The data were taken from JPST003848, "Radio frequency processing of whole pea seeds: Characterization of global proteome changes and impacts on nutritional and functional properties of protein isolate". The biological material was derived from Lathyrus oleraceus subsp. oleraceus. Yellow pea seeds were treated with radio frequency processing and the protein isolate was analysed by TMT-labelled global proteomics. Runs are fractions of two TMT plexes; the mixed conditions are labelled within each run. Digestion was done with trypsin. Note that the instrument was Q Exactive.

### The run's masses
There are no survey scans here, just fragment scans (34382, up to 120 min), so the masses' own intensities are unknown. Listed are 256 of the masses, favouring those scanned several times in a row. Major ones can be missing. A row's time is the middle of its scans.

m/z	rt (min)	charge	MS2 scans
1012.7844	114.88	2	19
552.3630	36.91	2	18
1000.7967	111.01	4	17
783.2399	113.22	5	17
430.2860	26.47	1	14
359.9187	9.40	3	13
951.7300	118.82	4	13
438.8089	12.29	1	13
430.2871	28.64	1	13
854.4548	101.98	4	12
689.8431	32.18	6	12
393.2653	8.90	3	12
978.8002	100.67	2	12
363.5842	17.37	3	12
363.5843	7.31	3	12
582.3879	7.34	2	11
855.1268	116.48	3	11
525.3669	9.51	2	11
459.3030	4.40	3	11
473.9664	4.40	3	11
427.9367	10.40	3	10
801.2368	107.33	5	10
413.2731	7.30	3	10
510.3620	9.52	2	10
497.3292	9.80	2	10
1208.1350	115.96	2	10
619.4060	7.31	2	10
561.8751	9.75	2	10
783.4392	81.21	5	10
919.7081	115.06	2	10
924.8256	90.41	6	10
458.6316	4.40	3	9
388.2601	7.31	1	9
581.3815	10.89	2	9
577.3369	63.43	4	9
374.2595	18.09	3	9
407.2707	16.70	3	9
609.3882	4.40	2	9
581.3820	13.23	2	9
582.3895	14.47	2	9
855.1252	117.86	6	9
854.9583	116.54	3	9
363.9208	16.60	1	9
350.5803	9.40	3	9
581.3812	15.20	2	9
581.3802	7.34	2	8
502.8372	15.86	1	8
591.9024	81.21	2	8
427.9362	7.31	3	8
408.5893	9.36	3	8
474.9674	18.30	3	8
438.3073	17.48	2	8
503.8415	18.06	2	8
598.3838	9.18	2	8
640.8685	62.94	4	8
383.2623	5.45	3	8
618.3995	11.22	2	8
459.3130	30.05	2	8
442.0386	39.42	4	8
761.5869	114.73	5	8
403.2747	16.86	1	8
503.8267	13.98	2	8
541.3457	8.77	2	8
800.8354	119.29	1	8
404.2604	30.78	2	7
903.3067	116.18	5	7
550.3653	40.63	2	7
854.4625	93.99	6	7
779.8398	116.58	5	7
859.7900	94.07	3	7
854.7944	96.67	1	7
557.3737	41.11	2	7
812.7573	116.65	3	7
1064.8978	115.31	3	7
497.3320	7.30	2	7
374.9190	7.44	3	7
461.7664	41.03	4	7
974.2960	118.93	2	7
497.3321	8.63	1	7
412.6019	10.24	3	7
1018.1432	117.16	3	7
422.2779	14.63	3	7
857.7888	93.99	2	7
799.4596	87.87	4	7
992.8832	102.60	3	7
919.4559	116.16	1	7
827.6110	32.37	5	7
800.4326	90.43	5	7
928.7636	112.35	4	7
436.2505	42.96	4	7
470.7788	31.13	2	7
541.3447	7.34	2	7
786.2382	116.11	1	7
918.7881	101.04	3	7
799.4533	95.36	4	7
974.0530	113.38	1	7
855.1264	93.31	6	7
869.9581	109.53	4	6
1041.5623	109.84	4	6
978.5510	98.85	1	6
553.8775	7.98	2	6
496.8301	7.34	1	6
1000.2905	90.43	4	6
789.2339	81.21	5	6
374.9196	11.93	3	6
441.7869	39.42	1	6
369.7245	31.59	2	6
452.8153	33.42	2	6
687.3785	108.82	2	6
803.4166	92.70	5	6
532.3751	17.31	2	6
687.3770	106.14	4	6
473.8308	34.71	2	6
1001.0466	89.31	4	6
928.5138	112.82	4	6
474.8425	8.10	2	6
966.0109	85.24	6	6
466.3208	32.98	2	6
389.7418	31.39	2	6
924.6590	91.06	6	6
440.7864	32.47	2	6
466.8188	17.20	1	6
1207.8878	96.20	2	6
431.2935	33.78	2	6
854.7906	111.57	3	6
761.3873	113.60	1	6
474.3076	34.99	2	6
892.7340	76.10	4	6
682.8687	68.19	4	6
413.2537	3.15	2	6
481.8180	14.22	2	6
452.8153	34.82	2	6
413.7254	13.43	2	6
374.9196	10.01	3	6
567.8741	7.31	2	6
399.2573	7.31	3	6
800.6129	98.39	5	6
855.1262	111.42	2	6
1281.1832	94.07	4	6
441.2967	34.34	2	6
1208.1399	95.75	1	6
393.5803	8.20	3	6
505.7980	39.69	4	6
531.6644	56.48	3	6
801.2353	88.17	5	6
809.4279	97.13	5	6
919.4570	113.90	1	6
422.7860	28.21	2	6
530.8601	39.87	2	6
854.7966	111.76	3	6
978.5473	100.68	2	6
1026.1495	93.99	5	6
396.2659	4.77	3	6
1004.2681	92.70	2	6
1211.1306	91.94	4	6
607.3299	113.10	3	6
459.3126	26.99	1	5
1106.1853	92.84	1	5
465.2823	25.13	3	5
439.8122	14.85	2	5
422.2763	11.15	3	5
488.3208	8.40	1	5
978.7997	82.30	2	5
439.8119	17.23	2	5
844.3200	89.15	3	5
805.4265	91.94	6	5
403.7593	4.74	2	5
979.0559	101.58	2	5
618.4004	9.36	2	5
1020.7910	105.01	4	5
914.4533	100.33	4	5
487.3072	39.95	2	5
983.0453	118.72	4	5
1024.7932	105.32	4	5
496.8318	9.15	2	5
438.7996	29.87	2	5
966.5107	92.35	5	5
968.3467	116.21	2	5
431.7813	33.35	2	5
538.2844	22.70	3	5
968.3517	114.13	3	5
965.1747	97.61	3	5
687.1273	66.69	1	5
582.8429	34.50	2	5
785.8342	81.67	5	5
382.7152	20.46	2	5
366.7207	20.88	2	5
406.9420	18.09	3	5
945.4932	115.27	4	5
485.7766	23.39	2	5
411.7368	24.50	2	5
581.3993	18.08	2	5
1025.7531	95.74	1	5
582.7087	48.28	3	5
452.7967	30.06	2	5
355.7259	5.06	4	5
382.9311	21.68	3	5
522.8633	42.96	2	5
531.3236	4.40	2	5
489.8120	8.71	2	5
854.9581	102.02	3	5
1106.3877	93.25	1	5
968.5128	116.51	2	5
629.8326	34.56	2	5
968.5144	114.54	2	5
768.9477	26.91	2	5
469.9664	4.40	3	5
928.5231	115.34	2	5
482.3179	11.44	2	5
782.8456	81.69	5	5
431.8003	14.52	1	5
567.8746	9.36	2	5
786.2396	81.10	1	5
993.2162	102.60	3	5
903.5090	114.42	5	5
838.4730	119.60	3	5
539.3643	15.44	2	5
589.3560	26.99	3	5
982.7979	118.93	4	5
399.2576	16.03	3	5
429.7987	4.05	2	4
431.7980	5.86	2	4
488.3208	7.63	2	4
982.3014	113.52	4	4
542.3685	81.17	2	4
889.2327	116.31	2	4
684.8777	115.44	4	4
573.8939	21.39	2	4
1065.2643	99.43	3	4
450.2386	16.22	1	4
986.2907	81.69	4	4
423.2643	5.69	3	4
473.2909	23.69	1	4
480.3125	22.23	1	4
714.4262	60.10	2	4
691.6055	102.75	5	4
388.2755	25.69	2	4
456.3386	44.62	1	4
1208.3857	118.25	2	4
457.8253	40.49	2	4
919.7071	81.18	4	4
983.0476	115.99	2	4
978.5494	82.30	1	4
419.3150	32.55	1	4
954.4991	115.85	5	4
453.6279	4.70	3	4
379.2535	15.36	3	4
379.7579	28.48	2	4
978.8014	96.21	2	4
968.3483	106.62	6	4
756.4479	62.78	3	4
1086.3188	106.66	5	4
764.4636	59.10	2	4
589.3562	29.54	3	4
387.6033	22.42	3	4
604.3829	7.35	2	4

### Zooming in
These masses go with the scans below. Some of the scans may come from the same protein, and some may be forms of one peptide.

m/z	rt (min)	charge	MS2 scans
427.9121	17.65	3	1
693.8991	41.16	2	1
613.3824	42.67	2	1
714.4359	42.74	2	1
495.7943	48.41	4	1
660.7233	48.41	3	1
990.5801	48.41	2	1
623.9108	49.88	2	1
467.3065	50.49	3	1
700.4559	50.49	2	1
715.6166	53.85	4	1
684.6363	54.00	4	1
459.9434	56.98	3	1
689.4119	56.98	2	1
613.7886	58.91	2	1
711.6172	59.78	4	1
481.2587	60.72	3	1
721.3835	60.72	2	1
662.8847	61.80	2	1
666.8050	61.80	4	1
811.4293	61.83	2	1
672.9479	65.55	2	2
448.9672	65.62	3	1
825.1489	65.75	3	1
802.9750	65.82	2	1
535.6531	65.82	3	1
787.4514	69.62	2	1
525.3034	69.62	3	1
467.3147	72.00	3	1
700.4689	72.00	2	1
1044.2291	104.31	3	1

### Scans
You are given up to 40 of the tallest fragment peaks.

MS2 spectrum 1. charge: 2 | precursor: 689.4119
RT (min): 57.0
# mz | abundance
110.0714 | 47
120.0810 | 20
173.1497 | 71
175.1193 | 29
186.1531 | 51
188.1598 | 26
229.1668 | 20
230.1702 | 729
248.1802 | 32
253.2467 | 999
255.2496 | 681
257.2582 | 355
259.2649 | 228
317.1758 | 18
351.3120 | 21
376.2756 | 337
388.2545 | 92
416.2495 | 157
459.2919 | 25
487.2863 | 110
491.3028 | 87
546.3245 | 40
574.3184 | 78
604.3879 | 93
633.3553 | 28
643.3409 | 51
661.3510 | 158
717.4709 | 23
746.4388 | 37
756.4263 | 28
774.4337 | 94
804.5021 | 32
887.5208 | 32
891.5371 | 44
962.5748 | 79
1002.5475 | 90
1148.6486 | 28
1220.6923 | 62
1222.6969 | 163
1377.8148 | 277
Putative peptide: [TMT6plex]-WASSIIDK[TMT6plex]
Certainty: secure, 99%
Assignments:
  230.17 tag ion
  376.28 y1
  388.25 a1
  416.25 b1
  459.29 a2
  487.29 b2
  491.30 y2
  546.32 a3
  574.32 b3
  604.39 y3
  633.36 a4
  643.34 b4-H2O
  661.35 b4
  717.47 y4
  746.44 a5
  756.43 b5-H2O
  774.43 b5
  804.50 y5
  887.52 b6
  891.54 y6
  962.57 y7
  1002.55 b7
  1377.81 precursor

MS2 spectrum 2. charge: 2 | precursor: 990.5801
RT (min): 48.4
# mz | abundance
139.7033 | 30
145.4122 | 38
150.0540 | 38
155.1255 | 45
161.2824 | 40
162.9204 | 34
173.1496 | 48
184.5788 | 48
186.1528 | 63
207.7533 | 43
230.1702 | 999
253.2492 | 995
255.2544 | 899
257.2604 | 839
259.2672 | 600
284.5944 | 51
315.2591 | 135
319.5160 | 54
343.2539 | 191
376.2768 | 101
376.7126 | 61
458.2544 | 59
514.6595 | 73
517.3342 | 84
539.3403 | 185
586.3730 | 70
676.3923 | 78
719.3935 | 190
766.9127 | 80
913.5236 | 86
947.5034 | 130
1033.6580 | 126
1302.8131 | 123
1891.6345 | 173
Putative peptide: [TMT6plex]-LFGGDIDK[TMT6plex]HYK[TMT6plex]
Certainty: probable, 95%
Assignments:
  230.17 tag ion
  315.26 a1
  343.25 b1
  376.28 y1
  539.34 y2
  676.39 y3
  719.39 b5
  947.50 b7
  1033.66 y4

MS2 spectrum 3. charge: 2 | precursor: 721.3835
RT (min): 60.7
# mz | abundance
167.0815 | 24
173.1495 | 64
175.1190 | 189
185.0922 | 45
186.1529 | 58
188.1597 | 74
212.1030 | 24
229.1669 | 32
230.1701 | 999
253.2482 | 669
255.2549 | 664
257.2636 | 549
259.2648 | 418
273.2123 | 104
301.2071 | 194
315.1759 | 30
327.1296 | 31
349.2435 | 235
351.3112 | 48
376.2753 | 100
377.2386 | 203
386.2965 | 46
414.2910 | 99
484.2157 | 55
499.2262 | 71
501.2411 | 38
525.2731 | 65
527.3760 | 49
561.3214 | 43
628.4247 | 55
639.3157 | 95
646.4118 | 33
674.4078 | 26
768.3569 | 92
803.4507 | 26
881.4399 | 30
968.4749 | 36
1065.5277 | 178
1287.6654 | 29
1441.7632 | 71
Putative peptide: [+229.1629]-FPSIENC[+45.9877]K[+229.1629]
Certainty: probable, 90%
Assignments:
  230.17 tag ion
  349.24 a1
  376.28 y1
  377.24 b1
  525.27 y2
  561.32 b3
  639.32 y3
  646.41 a4
  674.41 b4
  768.36 y4
  803.45 b5
  881.44 y5
  968.47 y6
  1065.53 y7
  1441.76 precursor

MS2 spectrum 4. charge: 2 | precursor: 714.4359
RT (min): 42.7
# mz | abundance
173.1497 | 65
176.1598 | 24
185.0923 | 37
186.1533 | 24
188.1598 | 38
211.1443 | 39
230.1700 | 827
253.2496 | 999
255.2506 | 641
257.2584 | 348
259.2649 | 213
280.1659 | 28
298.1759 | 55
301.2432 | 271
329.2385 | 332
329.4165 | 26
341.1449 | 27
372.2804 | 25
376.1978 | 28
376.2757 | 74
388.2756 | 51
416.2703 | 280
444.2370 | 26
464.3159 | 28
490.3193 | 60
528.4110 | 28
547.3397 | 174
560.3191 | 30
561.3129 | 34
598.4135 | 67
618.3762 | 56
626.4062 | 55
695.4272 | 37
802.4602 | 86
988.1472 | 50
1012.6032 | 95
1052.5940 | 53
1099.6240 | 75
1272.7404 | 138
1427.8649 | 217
Putative peptide: [TMT6plex]-VSPLSPAGNK[TMT6plex]
Certainty: secure, 99%
Assignments:
  230.17 tag ion
  280.17 internal SPL-H2O
  298.18 internal SPL
  301.24 a1
  329.24 b1
  376.28 y1
  388.28 a2
  416.27 b2
  490.32 y2
  547.34 y3
  598.41 a4
  618.38 y4
  626.41 b4
  695.43 b5-H2O
  802.46 y6
  1012.60 y8
  1052.59 b9
  1099.62 y9
  1427.86 precursor

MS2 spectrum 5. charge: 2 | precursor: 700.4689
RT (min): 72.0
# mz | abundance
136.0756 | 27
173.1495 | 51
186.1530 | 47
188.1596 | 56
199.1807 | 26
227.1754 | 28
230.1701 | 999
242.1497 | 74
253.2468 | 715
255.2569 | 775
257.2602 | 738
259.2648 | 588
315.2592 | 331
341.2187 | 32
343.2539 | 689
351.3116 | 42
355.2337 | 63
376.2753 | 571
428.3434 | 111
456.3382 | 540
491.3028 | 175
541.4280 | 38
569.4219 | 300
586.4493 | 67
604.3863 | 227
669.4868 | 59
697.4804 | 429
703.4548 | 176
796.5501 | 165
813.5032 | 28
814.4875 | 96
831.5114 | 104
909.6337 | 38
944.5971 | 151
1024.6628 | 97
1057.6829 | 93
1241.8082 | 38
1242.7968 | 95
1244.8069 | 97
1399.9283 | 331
Putative peptide: [TMT6plex]-LILQVIDK[TMT6plex]
Certainty: secure, 99%
Assignments:
  199.18 internal IL-CO
  227.18 internal IL
  230.17 tag ion
  242.15 internal LQ
  315.26 a1
  341.22 internal LQV
  343.25 b1
  355.23 internal ILQ
  376.28 y1
  428.34 a2
  456.34 b2
  491.30 y2
  541.43 a3
  569.42 b3
  604.39 y3
  669.49 a4
  697.48 b4
  703.45 y4
  796.55 b5
  813.50 y5-H2O
  814.49 y5-NH3
  831.51 y5
  909.63 b6
  944.60 y6
  1024.66 b7
  1057.68 y7
  1399.93 precursor

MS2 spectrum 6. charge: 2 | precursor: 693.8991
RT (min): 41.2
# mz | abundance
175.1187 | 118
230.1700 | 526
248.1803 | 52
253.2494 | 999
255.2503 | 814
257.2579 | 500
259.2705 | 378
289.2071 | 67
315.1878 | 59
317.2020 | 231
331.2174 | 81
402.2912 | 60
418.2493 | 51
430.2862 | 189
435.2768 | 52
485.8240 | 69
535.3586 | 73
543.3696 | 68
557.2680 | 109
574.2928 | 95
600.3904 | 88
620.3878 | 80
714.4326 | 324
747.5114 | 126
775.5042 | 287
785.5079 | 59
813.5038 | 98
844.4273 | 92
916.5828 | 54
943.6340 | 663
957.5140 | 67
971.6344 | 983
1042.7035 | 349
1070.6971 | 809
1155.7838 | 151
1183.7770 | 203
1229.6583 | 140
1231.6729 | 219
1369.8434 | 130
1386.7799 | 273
Putative peptide: [TMT6plex]-SLIGNVPSNTR
Certainty: secure, 99%
Assignments:
  175.12 y1
  230.17 tag ion
  289.21 a1
  317.20 b1
  402.29 a2
  430.29 b2
  543.37 b3
  557.27 y5-NH3
  574.29 y5
  600.39 b4
  714.43 b5
  785.51 a6
  813.50 b6
  844.43 y8
  957.51 y9
  1386.78 precursor

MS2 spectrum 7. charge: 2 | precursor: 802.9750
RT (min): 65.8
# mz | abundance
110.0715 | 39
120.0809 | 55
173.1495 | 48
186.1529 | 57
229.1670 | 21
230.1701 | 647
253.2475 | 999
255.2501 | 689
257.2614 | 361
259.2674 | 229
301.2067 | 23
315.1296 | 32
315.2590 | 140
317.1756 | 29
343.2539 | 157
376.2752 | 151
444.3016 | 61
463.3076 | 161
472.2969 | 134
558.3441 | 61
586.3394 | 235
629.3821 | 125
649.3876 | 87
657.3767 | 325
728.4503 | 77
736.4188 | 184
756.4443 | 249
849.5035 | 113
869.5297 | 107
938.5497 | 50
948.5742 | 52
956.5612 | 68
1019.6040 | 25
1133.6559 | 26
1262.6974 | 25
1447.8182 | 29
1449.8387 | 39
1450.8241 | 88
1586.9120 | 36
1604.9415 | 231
Putative peptide: [TMT6plex]-LENAVLSWSK[TMT6plex]
Certainty: secure, 99%
Assignments:
  230.17 tag ion
  315.13 internal ENA
  315.26 a1
  343.25 b1
  376.28 y1
  444.30 a2
  463.31 y2
  472.30 b2
  558.34 a3
  586.34 b3
  629.38 a4
  649.39 y3
  657.38 b4
  728.45 a5
  736.42 y4
  756.44 b5
  849.50 y5
  869.53 b6
  938.55 b7-H2O
  948.57 y6
  956.56 b7
  1019.60 y7
  1133.66 y8
  1262.70 y9
  1604.94 precursor

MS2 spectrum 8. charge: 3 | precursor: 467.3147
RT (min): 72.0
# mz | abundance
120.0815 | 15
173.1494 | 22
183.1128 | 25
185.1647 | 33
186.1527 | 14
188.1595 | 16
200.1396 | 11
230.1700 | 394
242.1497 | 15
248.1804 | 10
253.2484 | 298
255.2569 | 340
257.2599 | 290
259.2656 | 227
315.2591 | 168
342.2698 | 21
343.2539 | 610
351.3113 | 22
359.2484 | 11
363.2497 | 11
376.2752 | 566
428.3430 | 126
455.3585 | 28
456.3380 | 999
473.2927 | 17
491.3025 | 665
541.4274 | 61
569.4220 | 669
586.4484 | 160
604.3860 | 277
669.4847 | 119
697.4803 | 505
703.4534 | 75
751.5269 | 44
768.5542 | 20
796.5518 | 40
The same neutral mass as scan 5, in a different charge state and at about the same time. The peaks in common include that scan's b2, b3, b4, b5, y1, y2, y3 and y4.
Putative peptide: [TMT6plex]-LILQVIDK[TMT6plex]
Certainty: secure, 99%
Assignments:
  230.17 tag ion
  242.15 internal LQ
  315.26 a1
  343.25 b1
  359.25 y1-NH3
  376.28 y1
  428.34 a2
  456.34 b2
  473.29 y2-H2O
  491.30 y2
  541.43 a3
  569.42 b3
  604.39 y3
  669.48 a4
  697.48 b4
  703.45 y4
  768.55 a5
  796.55 b5

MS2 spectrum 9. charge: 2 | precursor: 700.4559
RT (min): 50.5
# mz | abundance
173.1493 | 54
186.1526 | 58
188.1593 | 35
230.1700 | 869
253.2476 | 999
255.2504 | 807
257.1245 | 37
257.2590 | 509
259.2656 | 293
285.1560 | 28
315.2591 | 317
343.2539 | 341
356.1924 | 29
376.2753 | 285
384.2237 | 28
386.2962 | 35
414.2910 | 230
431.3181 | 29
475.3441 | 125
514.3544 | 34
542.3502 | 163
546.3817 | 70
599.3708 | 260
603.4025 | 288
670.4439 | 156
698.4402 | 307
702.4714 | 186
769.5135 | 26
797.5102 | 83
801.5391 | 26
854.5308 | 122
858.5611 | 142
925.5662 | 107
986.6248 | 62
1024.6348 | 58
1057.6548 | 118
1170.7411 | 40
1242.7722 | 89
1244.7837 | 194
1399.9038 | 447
Putative peptide: [TMT6plex]-IAQGVVGAVK[TMT6plex]
Certainty: secure, 99%
Assignments:
  230.17 tag ion
  257.12 internal AQG
  285.16 internal QGV
  315.26 a1
  343.25 b1
  356.19 internal AQGV
  376.28 y1
  384.22 internal QGVV
  386.30 a2
  414.29 b2
  475.34 y2
  514.35 a3
  542.35 b3
  546.38 y3
  599.37 b4
  603.40 y4
  670.44 a5
  698.44 b5
  702.47 y5
  769.51 a6
  797.51 b6
  801.54 y6
  854.53 b7
  858.56 y7
  925.57 b8
  986.62 y8
  1024.63 b9
  1057.65 y9
  1399.90 precursor

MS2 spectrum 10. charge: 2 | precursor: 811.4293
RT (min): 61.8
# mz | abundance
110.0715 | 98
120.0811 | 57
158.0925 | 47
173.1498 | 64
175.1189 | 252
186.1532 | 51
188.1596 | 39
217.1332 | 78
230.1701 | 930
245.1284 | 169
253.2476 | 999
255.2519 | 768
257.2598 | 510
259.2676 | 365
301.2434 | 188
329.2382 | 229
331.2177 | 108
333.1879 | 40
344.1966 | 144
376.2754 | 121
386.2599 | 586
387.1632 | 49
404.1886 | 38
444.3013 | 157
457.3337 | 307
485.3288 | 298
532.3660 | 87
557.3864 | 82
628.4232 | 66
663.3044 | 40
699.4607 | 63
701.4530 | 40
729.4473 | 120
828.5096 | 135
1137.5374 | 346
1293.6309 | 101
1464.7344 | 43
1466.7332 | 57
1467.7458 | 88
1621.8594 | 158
Putative peptide: [TMT6plex]-VGVPFVMGTTGGDR
Certainty: secure, 99%
Assignments:
  120.08 imm. F
  158.09 y1-NH3
  175.12 y1
  230.17 tag ion
  301.24 a1
  329.24 b1
  344.20 internal VPF
  386.26 b2
  387.16 y4-NH3
  404.19 y4
  457.33 a3
  485.33 b3
  663.30 y7
  701.45 a5
  729.45 b5
  828.51 b6
  1137.54 y11
  1293.63 y13
  1621.86 precursor

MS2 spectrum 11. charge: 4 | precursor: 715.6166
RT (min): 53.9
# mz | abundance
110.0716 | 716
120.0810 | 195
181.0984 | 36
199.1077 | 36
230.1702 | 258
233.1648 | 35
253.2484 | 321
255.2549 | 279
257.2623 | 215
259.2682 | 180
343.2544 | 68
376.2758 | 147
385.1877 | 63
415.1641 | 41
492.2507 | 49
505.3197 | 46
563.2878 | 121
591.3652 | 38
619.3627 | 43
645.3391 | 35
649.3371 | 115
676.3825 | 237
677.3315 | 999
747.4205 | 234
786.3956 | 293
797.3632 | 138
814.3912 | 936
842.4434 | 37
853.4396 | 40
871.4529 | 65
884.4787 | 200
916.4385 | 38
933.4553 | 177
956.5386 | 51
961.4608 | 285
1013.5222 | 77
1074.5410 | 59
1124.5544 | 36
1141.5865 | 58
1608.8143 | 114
Putative peptide: [+229.1629]-IC[+45.9877]ANHFIIPTM[+15.9949]SVQEHAGNEK[+229.1629]
Certainty: probable, 90%
Assignments:
  110.07 imm. H
  120.08 imm. F
  181.10 internal PT-H2O
  199.11 internal PT
  230.17 tag ion
  343.25 b1
  376.28 y1
  492.25 b2
  505.32 y2
  563.29 b3
  619.36 y3
  649.34 a4
  676.38 y4
  677.33 b4
  747.42 y5
  786.40 a5
  797.36 b5-NH3
  814.39 b5
  884.48 y6
  961.46 b6
  1013.52 y7
  1074.54 b7
  1124.55 y8-NH3
  1141.59 y8
  1608.81 y13-CH4SO

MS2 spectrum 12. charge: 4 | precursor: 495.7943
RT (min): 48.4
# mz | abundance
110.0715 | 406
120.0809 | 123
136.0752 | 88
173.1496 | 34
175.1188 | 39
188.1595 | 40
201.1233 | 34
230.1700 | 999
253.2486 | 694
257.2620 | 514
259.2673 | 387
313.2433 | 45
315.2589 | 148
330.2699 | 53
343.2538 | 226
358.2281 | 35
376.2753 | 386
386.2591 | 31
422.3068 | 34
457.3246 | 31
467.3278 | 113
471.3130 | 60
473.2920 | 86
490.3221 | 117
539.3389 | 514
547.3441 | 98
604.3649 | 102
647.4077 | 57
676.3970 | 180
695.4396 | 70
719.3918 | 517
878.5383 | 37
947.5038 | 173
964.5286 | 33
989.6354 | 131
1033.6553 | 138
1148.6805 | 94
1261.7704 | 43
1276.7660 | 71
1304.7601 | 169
The same neutral mass as scan 2, at another charge and at about the same time. The peaks in common include that scan's b1, b5, b7, y1, y2, y3 and y4.
Putative peptide: [TMT6plex]-LFGGDIDK[TMT6plex]HYK[TMT6plex]
Certainty: probable, 95%
Assignments:
  110.07 imm. H
  120.08 imm. F
  136.08 imm. Y
  230.17 tag ion
  315.26 a1
  343.25 b1
  376.28 y1
  473.29 internal DK[TMT6plex]
  490.32 b2
  539.34 y2
  547.34 b3
  604.36 b4
  676.40 y3
  719.39 b5
  947.50 b7
  1033.66 y4
  1148.68 y5
  1261.77 y6
  1276.77 a8
  1304.76 b8

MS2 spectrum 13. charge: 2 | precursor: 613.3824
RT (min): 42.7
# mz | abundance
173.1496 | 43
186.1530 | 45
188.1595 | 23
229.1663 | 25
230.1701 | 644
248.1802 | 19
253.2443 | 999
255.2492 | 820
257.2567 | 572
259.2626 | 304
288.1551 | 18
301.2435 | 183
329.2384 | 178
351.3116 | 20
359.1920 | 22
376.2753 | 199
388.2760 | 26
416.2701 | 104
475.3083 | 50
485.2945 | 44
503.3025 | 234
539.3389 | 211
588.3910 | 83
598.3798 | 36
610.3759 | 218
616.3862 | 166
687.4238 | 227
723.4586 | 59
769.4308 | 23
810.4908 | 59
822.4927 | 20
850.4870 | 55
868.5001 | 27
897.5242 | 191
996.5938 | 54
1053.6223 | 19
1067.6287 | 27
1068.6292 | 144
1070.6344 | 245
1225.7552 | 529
Putative peptide: [TMT6plex]-VSSIAYK[TMT6plex]
Certainty: secure, 99%
Assignments:
  230.17 tag ion
  288.16 internal SSI
  301.24 a1
  329.24 b1
  359.19 internal SSIA
  376.28 y1
  388.28 a2
  416.27 b2
  475.31 a3
  485.29 b3-H2O
  503.30 b3
  539.34 y2
  588.39 a4
  598.38 b4-H2O
  610.38 y3
  616.39 b4
  687.42 b5
  723.46 y4
  810.49 y5
  822.49 a6
  850.49 b6
  897.52 y6
  1225.76 precursor

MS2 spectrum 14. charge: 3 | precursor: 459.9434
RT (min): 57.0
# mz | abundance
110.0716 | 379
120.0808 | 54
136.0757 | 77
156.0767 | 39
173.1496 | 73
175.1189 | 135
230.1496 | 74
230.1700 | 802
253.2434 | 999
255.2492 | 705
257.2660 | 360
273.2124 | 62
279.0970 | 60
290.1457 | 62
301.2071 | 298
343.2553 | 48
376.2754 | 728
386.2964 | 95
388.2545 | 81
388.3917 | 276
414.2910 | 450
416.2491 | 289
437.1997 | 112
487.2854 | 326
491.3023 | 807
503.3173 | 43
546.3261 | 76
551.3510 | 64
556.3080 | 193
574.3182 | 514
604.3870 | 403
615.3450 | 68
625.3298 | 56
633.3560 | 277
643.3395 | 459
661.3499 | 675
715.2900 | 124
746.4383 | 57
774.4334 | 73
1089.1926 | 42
Same neutral mass as scan 1, in a different charge state and at about the same time. The peaks in common include that scan's b1, b2, b3, b4, b5, y1, y2 and y3.
Putative peptide: [TMT6plex]-WASSIIDK[TMT6plex]
Certainty: secure, 99%
Assignments:
  230.17 tag ion
  376.28 y1
  388.25 a1
  416.25 b1
  487.29 b2
  491.30 y2
  546.33 a3
  556.31 b3-H2O
  574.32 b3
  604.39 y3
  633.36 a4
  643.34 b4-H2O
  661.35 b4
  746.44 a5
  774.43 b5

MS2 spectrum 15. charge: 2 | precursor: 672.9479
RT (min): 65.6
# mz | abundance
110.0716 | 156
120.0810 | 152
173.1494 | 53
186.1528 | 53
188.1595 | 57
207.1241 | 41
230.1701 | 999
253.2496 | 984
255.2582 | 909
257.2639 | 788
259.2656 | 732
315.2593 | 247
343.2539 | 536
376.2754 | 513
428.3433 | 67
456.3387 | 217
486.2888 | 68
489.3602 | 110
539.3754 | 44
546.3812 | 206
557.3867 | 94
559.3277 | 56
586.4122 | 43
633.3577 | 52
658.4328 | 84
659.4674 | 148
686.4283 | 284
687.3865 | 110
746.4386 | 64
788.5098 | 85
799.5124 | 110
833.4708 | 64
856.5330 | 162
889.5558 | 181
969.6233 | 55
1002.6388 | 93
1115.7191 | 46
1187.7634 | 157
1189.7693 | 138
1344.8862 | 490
Putative peptide: [TMT6plex]-LITELGIK[TMT6plex]
Certainty: probable, 95%
Assignments:
  230.17 tag ion
  315.26 a1
  343.25 b1
  376.28 y1
  428.34 a2
  456.34 b2
  489.36 y2
  539.38 b3-H2O
  546.38 y3
  557.39 b3
  658.43 a4
  659.47 y4
  686.43 b4
  788.51 y5
  799.51 b5
  856.53 b6
  889.56 y6
  969.62 b7
  1002.64 y7
  1344.89 precursor

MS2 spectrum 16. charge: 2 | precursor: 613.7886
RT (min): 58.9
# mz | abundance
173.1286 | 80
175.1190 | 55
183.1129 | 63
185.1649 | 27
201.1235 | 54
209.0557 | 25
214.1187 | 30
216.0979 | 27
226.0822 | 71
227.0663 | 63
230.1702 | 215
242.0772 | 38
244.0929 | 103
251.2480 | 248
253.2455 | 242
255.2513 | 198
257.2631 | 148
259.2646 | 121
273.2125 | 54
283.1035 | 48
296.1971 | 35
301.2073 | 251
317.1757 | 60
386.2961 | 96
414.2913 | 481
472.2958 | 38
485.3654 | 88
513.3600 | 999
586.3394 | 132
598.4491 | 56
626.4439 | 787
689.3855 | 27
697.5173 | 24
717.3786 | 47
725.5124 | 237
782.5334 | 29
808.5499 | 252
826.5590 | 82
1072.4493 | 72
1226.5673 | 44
Putative peptide: [+229.1629]-LENMC[+45.9877]WR
Certainty: probable, 90%
Assignments:
  175.12 y1
  230.17 tag ion
  472.30 b2
  586.34 b3
  689.39 a4
  717.38 b4
  1226.57 precursor

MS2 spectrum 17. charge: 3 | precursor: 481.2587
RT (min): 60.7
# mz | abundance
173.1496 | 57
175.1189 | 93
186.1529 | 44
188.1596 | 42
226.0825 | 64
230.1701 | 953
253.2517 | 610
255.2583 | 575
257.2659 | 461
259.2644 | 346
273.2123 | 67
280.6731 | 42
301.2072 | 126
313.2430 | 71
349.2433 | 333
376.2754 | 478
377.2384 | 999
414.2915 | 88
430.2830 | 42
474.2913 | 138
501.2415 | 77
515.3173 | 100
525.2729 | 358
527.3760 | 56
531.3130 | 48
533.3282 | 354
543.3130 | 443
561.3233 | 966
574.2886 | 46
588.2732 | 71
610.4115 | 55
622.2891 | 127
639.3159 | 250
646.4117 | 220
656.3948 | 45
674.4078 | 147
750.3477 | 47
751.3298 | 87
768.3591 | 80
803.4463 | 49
The same neutral mass as scan 3, in a different charge state and at about the same time. Recurring here: that scan's b1, b3, b4, b5, y1, y2, y3 and y4.
Putative peptide: [+229.1629]-FPSIENC[+45.9877]K[+229.1629]
Certainty: probable, 90%
Assignments:
  230.17 tag ion
  349.24 a1
  376.28 y1
  377.24 b1
  474.29 b2
  525.27 y2
  533.33 a3
  543.31 b3-H2O
  561.32 b3
  622.29 y3-NH3
  639.32 y3
  646.41 a4
  656.39 b4-H2O
  674.41 b4
  750.35 y4-H2O
  751.33 y4-NH3
  768.36 y4
  803.45 b5

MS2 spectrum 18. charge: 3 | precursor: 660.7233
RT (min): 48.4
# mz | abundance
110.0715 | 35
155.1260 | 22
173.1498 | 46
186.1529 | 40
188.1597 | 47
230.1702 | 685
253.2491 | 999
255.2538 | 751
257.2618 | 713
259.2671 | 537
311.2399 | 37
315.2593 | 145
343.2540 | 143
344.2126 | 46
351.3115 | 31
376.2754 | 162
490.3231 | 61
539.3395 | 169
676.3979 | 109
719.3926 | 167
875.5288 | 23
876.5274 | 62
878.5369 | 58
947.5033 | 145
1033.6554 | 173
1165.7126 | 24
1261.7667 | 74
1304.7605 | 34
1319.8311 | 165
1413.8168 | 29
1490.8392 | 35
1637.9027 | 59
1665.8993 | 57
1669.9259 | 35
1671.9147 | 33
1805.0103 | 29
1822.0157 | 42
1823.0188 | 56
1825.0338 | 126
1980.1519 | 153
The same neutral mass as scan 12, in a different charge state and at about the same time. The peaks in common include that scan's b5, b7, b8, y1, y2, y3, y4 and y6.
Putative peptide: [TMT6plex]-LFGGDIDK[TMT6plex]HYK[TMT6plex]
Certainty: probable, 95%
Assignments:
  110.07 imm. H
  230.17 tag ion
  315.26 a1
  343.25 b1
  376.28 y1
  490.32 b2
  539.34 y2
  676.40 y3
  719.39 b5
  947.50 b7
  1033.66 y4
  1261.77 y6
  1304.76 b8
  1490.84 y9
  1637.90 y10
  1980.15 precursor

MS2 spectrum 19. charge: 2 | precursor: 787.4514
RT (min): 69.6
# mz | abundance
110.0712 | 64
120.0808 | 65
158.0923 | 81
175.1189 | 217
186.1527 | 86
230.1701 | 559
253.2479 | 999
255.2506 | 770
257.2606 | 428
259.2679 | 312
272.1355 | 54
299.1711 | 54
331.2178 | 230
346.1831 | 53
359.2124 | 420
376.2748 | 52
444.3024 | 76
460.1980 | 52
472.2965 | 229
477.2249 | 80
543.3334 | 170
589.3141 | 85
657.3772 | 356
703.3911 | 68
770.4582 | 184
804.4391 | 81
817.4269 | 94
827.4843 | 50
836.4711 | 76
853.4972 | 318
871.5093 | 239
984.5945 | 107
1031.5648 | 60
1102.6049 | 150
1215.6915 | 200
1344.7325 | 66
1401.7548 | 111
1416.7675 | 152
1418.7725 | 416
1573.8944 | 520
Putative peptide: [TMT6plex]-ELANLTLIMGNR
Certainty: secure, 99%
Assignments:
  158.09 y1-NH3
  175.12 y1
  230.17 tag ion
  272.14 y2-NH3
  299.17 internal LAN
  331.22 a1
  346.18 y3
  359.21 b1
  444.30 a2
  460.20 y4-NH3
  472.30 b2
  477.22 y4
  543.33 b3
  657.38 b4
  703.39 y6
  770.46 b5
  804.44 y7
  853.50 b6-H2O
  871.51 b6
  984.59 b7
  1031.56 y9
  1102.60 y10
  1215.69 y11
  1573.89 precursor

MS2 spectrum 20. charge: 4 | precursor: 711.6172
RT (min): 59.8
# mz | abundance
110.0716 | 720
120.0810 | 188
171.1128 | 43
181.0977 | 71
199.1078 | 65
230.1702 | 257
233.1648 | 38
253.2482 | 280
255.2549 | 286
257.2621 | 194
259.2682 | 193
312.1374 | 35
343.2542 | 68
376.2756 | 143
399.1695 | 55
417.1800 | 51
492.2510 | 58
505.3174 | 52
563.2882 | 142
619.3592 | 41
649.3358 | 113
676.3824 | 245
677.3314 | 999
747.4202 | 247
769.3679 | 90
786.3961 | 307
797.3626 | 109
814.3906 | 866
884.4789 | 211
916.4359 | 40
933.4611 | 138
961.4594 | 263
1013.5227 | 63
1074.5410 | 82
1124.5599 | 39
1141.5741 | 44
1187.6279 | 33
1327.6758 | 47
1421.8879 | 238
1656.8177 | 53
Against scan 11, this peptide measures about 16.00 Da lighter. Recurring here: that scan's y1, y2, y3, y4, y5, y6, y7 and y8.
Putative peptide: [+229.1629]-IC[+45.9877]ANHFIIPTMSVQEHAGNEK[+229.1629]
Certainty: probable, 90%
Assignments:
  110.07 imm. H
  120.08 imm. F
  171.11 internal PT-CO
  181.10 internal PT-H2O
  199.11 internal PT
  230.17 tag ion
  343.25 b1
  376.28 y1
  417.18 internal PTMS
  492.25 b2
  505.32 y2
  563.29 b3
  619.36 y3
  649.34 a4
  676.38 y4
  677.33 b4
  747.42 y5
  786.40 a5
  797.36 b5-NH3
  814.39 b5
  884.48 y6
  933.46 a6
  961.46 b6
  1013.52 y7
  1074.54 b7
  1124.56 y8-NH3
  1141.57 y8
  1187.63 b8
  1327.68 y10
  1656.82 y13

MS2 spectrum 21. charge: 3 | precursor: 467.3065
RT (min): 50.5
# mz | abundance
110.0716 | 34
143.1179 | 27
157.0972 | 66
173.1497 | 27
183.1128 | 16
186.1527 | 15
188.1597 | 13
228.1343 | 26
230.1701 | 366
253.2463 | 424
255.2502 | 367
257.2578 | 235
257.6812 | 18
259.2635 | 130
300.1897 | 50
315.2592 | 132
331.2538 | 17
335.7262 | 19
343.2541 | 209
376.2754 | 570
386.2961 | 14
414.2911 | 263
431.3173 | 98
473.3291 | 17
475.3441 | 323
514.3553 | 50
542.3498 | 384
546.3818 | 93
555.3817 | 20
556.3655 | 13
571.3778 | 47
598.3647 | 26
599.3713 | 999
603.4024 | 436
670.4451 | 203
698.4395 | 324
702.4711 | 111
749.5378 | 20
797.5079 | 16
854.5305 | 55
The same neutral mass as scan 9, at another charge and at about the same time. Recurring here: scan 9's b5, b6, b7, y1, y2, y3, y4 and y5.
Putative peptide: [TMT6plex]-IAQGVVGAVK[TMT6plex]
Certainty: secure, 99%
Assignments:
  157.10 internal GV
  228.13 internal VGA
  230.17 tag ion
  315.26 a1
  343.25 b1
  376.28 y1
  386.30 a2
  414.29 b2
  475.34 y2
  514.36 a3
  542.35 b3
  546.38 y3
  571.38 a4
  599.37 b4
  603.40 y4
  670.45 a5
  698.44 b5
  702.47 y5
  797.51 b6
  854.53 b7

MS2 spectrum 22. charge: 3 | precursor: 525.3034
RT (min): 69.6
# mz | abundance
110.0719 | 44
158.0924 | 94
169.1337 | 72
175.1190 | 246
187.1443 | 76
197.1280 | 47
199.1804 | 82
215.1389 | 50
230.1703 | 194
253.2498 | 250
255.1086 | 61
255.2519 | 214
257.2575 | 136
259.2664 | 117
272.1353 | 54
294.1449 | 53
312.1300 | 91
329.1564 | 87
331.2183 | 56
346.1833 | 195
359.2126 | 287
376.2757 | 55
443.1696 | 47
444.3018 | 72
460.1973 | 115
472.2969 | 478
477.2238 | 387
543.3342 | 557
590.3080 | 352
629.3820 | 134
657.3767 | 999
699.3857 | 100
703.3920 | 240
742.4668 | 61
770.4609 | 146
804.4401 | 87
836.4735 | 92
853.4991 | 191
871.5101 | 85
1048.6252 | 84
Same neutral mass as scan 19, at another charge and at about the same time. Shared peaks include that scan's b4, b5, b6, y1, y3, y4, y6 and y7.
Putative peptide: [TMT6plex]-ELANLTLIMGNR
Certainty: secure, 99%
Assignments:
  158.09 y1-NH3
  175.12 y1
  187.14 internal LT-CO
  197.13 internal LT-H2O
  215.14 internal LT
  230.17 tag ion
  272.14 y2-NH3
  329.16 y3-NH3
  331.22 a1
  346.18 y3
  359.21 b1
  444.30 a2
  460.20 y4-NH3
  472.30 b2
  477.22 y4
  543.33 b3
  590.31 y5
  629.38 a4
  657.38 b4
  703.39 y6
  742.47 a5
  770.46 b5
  804.44 y7
  853.50 b6-H2O
  871.51 b6

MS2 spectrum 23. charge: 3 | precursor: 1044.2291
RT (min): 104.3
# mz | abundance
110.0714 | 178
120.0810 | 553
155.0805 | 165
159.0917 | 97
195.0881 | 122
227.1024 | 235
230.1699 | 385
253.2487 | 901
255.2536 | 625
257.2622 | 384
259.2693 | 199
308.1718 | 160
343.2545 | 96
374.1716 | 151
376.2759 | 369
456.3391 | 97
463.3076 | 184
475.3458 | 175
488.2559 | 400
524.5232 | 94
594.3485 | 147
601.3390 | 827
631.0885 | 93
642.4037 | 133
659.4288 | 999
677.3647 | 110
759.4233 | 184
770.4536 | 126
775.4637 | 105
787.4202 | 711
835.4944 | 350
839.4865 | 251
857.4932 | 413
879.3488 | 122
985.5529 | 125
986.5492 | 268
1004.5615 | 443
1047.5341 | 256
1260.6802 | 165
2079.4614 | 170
Putative peptide: [TMT6plex]-EELWPYIPEFVDGAIGHIIQMSK[TMT6plex]
Certainty: probable, 90%
Assignments:
  110.07 imm. H
  120.08 imm. F
  159.09 imm. W
  230.17 tag ion
  308.17 internal IGH
  374.17 internal PEF
  376.28 y1
  463.31 y2
  488.26 b2
  594.35 y3
  601.34 b3
  759.42 a4
  787.42 b4
  835.49 y5
  1047.53 b6
Likely also present: [TMT6plex]-LLADQSFVSSILASLPGVDPNDPSVK[TMT6plex] (3+, m/z 1043.25): b2 456.34, y2 475.35, b4 642.40, y4 659.43, b6 857.49, y7 985.55, b7 1004.56

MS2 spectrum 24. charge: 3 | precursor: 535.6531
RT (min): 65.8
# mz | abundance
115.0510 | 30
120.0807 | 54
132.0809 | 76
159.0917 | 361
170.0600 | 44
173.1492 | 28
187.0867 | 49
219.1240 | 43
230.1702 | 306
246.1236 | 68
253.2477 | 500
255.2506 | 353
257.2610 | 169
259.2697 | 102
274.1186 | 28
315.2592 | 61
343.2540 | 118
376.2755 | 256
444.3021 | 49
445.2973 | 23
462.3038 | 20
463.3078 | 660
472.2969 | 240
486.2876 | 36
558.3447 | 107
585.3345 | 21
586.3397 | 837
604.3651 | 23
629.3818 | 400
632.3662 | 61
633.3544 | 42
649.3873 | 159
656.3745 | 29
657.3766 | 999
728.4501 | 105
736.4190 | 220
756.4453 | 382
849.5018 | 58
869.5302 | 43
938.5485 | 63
The same neutral mass as scan 7, at another charge and at about the same time. The peaks in common include that scan's b4, b5, b6, y1, y2, y3, y4 and y5.
Putative peptide: [TMT6plex]-LENAVLSWSK[TMT6plex]
Certainty: secure, 99%
Assignments:
  159.09 imm. W
  230.17 tag ion
  246.12 internal SW-CO
  274.12 internal SW
  315.26 a1
  343.25 b1
  376.28 y1
  444.30 a2
  445.30 y2-H2O
  463.31 y2
  472.30 b2
  558.34 a3
  586.34 b3
  629.38 a4
  632.37 y3-NH3
  649.39 y3
  657.38 b4
  728.45 a5
  736.42 y4
  756.45 b5
  849.50 y5
  869.53 b6
  938.55 b7-H2O

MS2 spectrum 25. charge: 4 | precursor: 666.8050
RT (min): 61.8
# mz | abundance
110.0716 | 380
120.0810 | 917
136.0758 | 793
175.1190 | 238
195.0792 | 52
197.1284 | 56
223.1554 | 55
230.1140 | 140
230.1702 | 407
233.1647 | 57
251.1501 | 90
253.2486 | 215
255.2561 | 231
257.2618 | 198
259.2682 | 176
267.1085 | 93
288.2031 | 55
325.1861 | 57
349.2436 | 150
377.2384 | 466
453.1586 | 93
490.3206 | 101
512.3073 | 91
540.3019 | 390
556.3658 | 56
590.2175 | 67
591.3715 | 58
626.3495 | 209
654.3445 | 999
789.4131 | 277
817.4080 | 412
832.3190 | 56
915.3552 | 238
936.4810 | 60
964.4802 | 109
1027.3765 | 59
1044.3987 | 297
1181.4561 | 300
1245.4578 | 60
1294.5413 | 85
Putative peptide: [+229.1629]-FYNYFLTQLHEM[+15.9949]QNHC[+45.9877]ER
Certainty: probable, 90%
Assignments:
  110.07 imm. H
  120.08 imm. F
  136.08 imm. Y
  175.12 y1
  223.16 internal LH-CO
  230.11 internal TQ
  230.17 tag ion
  251.15 internal LH
  267.11 internal HE
  349.24 a1
  377.24 b1
  453.16 y3
  512.31 a2
  540.30 b2
  590.22 y4
  626.35 a3
  654.34 b3
  789.41 a4
  817.41 b4
  832.32 y6
  915.36 y7-CH4SO
  936.48 a5
  964.48 b5
  1044.40 y8-CH4SO
  1181.46 y9-CH4SO
  1245.46 y9
  1294.54 y10-CH4SO

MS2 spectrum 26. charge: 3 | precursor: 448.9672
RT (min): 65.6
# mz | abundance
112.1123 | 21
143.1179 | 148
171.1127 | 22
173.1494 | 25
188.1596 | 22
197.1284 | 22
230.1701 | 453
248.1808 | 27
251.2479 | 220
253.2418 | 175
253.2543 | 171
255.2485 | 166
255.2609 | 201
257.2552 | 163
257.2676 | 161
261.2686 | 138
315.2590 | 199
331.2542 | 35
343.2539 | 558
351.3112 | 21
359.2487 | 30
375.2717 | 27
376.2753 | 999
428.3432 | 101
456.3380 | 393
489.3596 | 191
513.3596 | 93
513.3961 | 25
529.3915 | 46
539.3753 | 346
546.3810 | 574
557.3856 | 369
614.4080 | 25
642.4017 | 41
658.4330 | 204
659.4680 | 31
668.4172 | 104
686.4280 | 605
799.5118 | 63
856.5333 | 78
The same neutral mass as scan 15, at another charge and at about the same time. The peaks in common include that scan's b3, b4, b5, b6, y1, y2, y3 and y4.
Putative peptide: [TMT6plex]-LITELGIK[TMT6plex]
Certainty: probable, 95%
Assignments:
  143.12 internal LG-CO
  171.11 internal LG
  230.17 tag ion
  315.26 a1
  343.25 b1
  359.25 y1-NH3
  376.28 y1
  428.34 a2
  456.34 b2
  489.36 y2
  529.39 a3
  539.38 b3-H2O
  546.38 y3
  557.39 b3
  658.43 a4
  659.47 y4
  668.42 b4-H2O
  686.43 b4
  799.51 b5
  856.53 b6

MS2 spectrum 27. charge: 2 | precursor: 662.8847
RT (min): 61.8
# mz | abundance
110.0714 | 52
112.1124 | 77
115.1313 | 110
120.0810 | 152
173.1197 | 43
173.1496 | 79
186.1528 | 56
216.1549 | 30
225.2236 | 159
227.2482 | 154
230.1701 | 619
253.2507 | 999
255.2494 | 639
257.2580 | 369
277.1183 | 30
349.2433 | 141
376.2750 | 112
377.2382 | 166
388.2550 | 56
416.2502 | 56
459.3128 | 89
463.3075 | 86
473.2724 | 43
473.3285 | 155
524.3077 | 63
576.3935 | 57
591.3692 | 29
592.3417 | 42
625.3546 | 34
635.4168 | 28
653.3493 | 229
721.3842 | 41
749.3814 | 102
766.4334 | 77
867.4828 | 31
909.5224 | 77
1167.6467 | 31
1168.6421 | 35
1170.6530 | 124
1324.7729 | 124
Putative peptide: [TMT6plex]-WGFELSK[TMT6plex]
Certainty: probable, 90%
Assignments:
  120.08 imm. F
  230.17 tag ion
  376.28 y1
  388.26 a1
  416.25 b1
  463.31 y2
  473.27 b2
  576.39 y3
  592.34 a3
  721.38 a4
  749.38 b4
  909.52 y6
  1324.77 precursor

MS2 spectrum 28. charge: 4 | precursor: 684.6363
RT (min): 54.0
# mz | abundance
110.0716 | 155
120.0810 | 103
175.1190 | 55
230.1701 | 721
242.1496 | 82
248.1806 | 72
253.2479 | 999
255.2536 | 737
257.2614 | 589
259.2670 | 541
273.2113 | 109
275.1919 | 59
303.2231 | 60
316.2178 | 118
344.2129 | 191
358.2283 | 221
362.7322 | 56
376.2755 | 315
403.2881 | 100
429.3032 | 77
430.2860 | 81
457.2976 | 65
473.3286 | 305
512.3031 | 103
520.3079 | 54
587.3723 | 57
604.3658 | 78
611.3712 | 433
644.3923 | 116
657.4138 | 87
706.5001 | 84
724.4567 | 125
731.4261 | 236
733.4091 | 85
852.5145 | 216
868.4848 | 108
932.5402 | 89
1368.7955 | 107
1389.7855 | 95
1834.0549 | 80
Putative peptide: [TMT6plex]-QPGVLQVVPSQTYQLHSGPNK[TMT6plex]
Certainty: secure, 98%
Assignments:
  110.07 imm. H
  230.17 tag ion
  358.23 b1
  376.28 y1
  512.30 b3
  587.37 y3
  611.37 b4
  644.39 y4
  724.46 b5
  731.43 y5
  852.51 b6
  868.48 y6

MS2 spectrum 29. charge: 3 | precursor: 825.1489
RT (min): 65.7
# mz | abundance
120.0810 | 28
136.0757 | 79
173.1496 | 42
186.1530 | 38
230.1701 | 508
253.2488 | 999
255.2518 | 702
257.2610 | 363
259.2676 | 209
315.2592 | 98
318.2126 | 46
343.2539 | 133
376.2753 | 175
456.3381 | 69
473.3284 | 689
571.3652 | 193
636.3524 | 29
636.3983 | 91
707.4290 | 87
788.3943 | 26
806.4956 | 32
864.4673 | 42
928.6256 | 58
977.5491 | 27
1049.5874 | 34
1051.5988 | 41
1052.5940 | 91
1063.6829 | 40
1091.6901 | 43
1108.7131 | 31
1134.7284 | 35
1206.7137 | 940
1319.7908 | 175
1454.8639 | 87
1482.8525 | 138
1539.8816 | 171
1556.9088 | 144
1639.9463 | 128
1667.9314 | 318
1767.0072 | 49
Putative peptide: [TMT6plex]-LIDK[TMT6plex]YDLYGQVAYPK[TMT6plex]
Certainty: secure, 99%
Assignments:
  136.08 imm. Y
  230.17 tag ion
  315.26 a1
  343.25 b1
  376.28 y1
  456.34 b2
  473.33 y2
  571.37 b3
  636.35 internal DK[TMT6plex]Y
  707.43 y4
  806.50 y5
  928.63 b4
  1049.59 b14²⁺
  1091.69 b5
  1206.71 b6
  1319.79 b7
  1454.86 a8
  1482.85 b8
  1539.88 b9
  1639.95 a10
  1667.93 b10
  1767.01 b11

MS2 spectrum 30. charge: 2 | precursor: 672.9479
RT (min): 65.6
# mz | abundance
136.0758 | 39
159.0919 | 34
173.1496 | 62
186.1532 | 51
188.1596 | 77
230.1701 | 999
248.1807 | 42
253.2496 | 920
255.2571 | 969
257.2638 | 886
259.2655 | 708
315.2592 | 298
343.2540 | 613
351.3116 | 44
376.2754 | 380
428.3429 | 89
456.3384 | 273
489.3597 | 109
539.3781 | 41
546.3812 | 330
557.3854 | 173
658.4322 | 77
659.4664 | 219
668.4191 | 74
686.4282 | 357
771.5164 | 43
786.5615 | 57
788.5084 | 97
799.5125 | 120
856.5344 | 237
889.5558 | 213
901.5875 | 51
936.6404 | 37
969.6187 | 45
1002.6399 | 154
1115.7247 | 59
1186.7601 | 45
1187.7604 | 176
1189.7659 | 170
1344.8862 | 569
Same precursor as scan 15 and at about the same time. The peaks in common include scan 15's b7, y1, y2, y3, y4, y5, y6 and y7.
Putative peptide: [TMT6plex]-LITELGIK[TMT6plex]
Certainty: probable, 95%
Assignments:
  230.17 tag ion
  315.26 a1
  343.25 b1
  376.28 y1
  428.34 a2
  456.34 b2
  489.36 y2
  539.38 b3-H2O
  546.38 y3
  557.39 b3
  658.43 a4
  659.47 y4
  668.42 b4-H2O
  686.43 b4
  771.52 a5
  788.51 y5
  799.51 b5
  856.53 b6
  889.56 y6
  969.62 b7
  1002.64 y7
  1344.89 precursor

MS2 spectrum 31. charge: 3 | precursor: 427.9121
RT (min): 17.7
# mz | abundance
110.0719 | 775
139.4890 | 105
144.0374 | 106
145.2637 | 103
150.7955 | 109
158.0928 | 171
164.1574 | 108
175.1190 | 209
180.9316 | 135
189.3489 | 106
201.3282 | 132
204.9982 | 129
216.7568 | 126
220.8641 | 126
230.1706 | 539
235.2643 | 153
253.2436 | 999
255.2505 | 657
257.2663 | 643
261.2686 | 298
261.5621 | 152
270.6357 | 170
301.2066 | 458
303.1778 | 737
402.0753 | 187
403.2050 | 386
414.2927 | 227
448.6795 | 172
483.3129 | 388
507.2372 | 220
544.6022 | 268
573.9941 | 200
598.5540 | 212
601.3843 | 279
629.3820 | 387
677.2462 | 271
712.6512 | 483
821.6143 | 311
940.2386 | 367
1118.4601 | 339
Putative peptide: [TMT6plex]-AISQLHNNR
Certainty: secure, 99%
Assignments:
  110.07 imm. H
  158.09 y1-NH3
  175.12 y1
  230.17 tag ion
  270.64 y4²⁺
  301.21 b1
  403.21 y3
  414.29 b2
  483.31 b3-H2O
  601.38 a4
  629.38 b4

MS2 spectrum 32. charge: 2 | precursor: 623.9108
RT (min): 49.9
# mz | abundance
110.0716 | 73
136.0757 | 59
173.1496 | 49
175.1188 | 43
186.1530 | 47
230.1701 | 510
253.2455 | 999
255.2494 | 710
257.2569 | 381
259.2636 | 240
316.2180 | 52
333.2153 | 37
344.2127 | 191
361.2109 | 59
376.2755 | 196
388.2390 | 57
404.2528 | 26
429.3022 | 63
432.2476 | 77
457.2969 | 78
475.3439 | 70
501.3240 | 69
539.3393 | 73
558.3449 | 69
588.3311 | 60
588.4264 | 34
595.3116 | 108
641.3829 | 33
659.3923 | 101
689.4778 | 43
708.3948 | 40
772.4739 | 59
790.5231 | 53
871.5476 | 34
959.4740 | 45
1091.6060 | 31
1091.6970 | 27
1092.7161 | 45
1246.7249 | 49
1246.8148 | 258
Putative peptide: [TMT6plex]-NITTLVK[TMT6plex]
Certainty: secure, 99%
Assignments:
  230.17 tag ion
  316.22 a1
  344.21 b1
  376.28 y1
  429.30 a2
  457.30 b2
  475.34 y2
  558.34 b3
  588.43 y3
  641.38 b4-H2O
  659.39 b4
  689.48 y4
  772.47 b5
  790.52 y5
  871.55 b6
  1246.81 precursor

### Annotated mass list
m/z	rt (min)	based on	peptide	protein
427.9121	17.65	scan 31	[TMT6plex]-AISQLHNNR	Sucrose-phosphate synthase (A0A9D4X7K4)
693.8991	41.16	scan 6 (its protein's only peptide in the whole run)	[TMT6plex]-SLIGNVPSNTR	Band 7 domain-containing protein (A0A9D5AEM3) (rests on one peptide)
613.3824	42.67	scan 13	[TMT6plex]-VSSIAYK[TMT6plex]	Inosine-5'-monophosphate dehydrogenase (A0A9D4XX99)
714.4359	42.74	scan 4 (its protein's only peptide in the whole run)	[TMT6plex]-VSPLSPAGNK[TMT6plex]	ubiquitinyl hydrolase 1 (A0A9D5AC56) (rests on one peptide)
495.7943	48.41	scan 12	[TMT6plex]-LFGGDIDK[TMT6plex]HYK[TMT6plex]	Bet v I/Major latex protein domain-containing protein (A0A9D5AQL9)
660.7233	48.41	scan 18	[TMT6plex]-LFGGDIDK[TMT6plex]HYK[TMT6plex]	Bet v I/Major latex protein domain-containing protein (A0A9D5AQL9)
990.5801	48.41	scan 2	[TMT6plex]-LFGGDIDK[TMT6plex]HYK[TMT6plex]	Bet v I/Major latex protein domain-containing protein (A0A9D5AQL9)
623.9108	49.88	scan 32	[TMT6plex]-NITTLVK[TMT6plex]	Sucrose-phosphate synthase (A0A9D4X7K4)
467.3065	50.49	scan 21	[TMT6plex]-IAQGVVGAVK[TMT6plex]	Inosine-5'-monophosphate dehydrogenase (A0A9D4XX99)
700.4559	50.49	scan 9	[TMT6plex]-IAQGVVGAVK[TMT6plex]	Inosine-5'-monophosphate dehydrogenase (A0A9D4XX99)
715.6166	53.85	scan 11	[+229.1629]-IC[+45.9877]ANHFIIPTM[+15.9949]SVQEHAGNEK[+229.1629]	Ran-binding protein 1 c (A0A9D4WEG6)
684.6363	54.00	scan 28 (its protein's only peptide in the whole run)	[TMT6plex]-QPGVLQVVPSQTYQLHSGPNK[TMT6plex]	Inhibitor I9 domain-containing protein (A0A9D4W698) (rests on one peptide)
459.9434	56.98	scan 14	[TMT6plex]-WASSIIDK[TMT6plex]	Sucrose-phosphate synthase (A0A9D4X7K4)
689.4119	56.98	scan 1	[TMT6plex]-WASSIIDK[TMT6plex]	Sucrose-phosphate synthase (A0A9D4X7K4)
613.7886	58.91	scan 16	[+229.1629]-LENMC[+45.9877]WR	Sucrose-phosphate synthase (A0A9D4X7K4)
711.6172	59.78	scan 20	[+229.1629]-IC[+45.9877]ANHFIIPTMSVQEHAGNEK[+229.1629]	Ran-binding protein 1 c (A0A9D4WEG6)
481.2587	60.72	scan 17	[+229.1629]-FPSIENC[+45.9877]K[+229.1629]	Ran-binding protein 1 c (A0A9D4WEG6)
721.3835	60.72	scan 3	[+229.1629]-FPSIENC[+45.9877]K[+229.1629]	Ran-binding protein 1 c (A0A9D4WEG6)
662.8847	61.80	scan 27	[TMT6plex]-WGFELSK[TMT6plex]	Sucrose-phosphate synthase (A0A9D4X7K4)
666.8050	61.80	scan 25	[+229.1629]-FYNYFLTQLHEM[+15.9949]QNHC[+45.9877]ER	Bet v I/Major latex protein domain-containing protein (A0A9D5AQL9)
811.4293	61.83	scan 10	[TMT6plex]-VGVPFVMGTTGGDR	4-hydroxy-tetrahydrodipicolinate reductase (A0A9D4XFA7)
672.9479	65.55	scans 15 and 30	[TMT6plex]-LITELGIK[TMT6plex]	Bet v I/Major latex protein domain-containing protein (A0A9D5AQL9)
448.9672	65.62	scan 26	[TMT6plex]-LITELGIK[TMT6plex]	Bet v I/Major latex protein domain-containing protein (A0A9D5AQL9)
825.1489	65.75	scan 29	[TMT6plex]-LIDK[TMT6plex]YDLYGQVAYPK[TMT6plex]	Sucrose-phosphate synthase (A0A9D4X7K4)
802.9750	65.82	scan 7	[TMT6plex]-LENAVLSWSK[TMT6plex]	Sucrose-phosphate synthase (A0A9D4X7K4)
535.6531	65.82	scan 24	[TMT6plex]-LENAVLSWSK[TMT6plex]	Sucrose-phosphate synthase (A0A9D4X7K4)
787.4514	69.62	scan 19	[TMT6plex]-ELANLTLIMGNR	Sucrose-phosphate synthase (A0A9D4X7K4)
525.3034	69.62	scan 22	[TMT6plex]-ELANLTLIMGNR	Sucrose-phosphate synthase (A0A9D4X7K4)
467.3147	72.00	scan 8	[TMT6plex]-LILQVIDK[TMT6plex]	Bet v I/Major latex protein domain-containing protein (A0A9D5AQL9)
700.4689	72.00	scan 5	[TMT6plex]-LILQVIDK[TMT6plex]	Bet v I/Major latex protein domain-containing protein (A0A9D5AQL9)
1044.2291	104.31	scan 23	[TMT6plex]-EELWPYIPEFVDGAIGHIIQMSK[TMT6plex]	Sucrose-phosphate synthase (A0A9D4X7K4)

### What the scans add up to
- Scans 1, 7, 14, 16, 19, 22, 23, 24, 27, 29, 31 and 32: 9 peptides of Sucrose-phosphate synthase (KIW84_041248, A0A9D4X7K4). These scans cover residues 74-80, 278-300, 496-502, 512-523, 543-557, 742-751, 893-900, 979-985 and 1018-1026 of its 1065 residues.
- Scans 2, 5, 8, 12, 15, 18, 25, 26 and 30: 4 peptides of Bet v I/Major latex protein domain-containing protein (KIW84_044613, A0A9D5AQL9). These scans cover residues 39-46, 52-69, 119-129 and 133-140 of its 190 residues.
- Scans 3, 11, 17 and 20: 2 peptides of Ran-binding protein 1 c (KIW84_065127, A0A9D4WEG6). These scans cover residues 94-114 and 137-144 of its 221 residues.
- Scans 9, 13 and 21: 2 peptides of Inosine-5'-monophosphate dehydrogenase (KIW84_032991, A0A9D4XX99). These scans cover residues 340-346 and 427-436 of its 502 residues.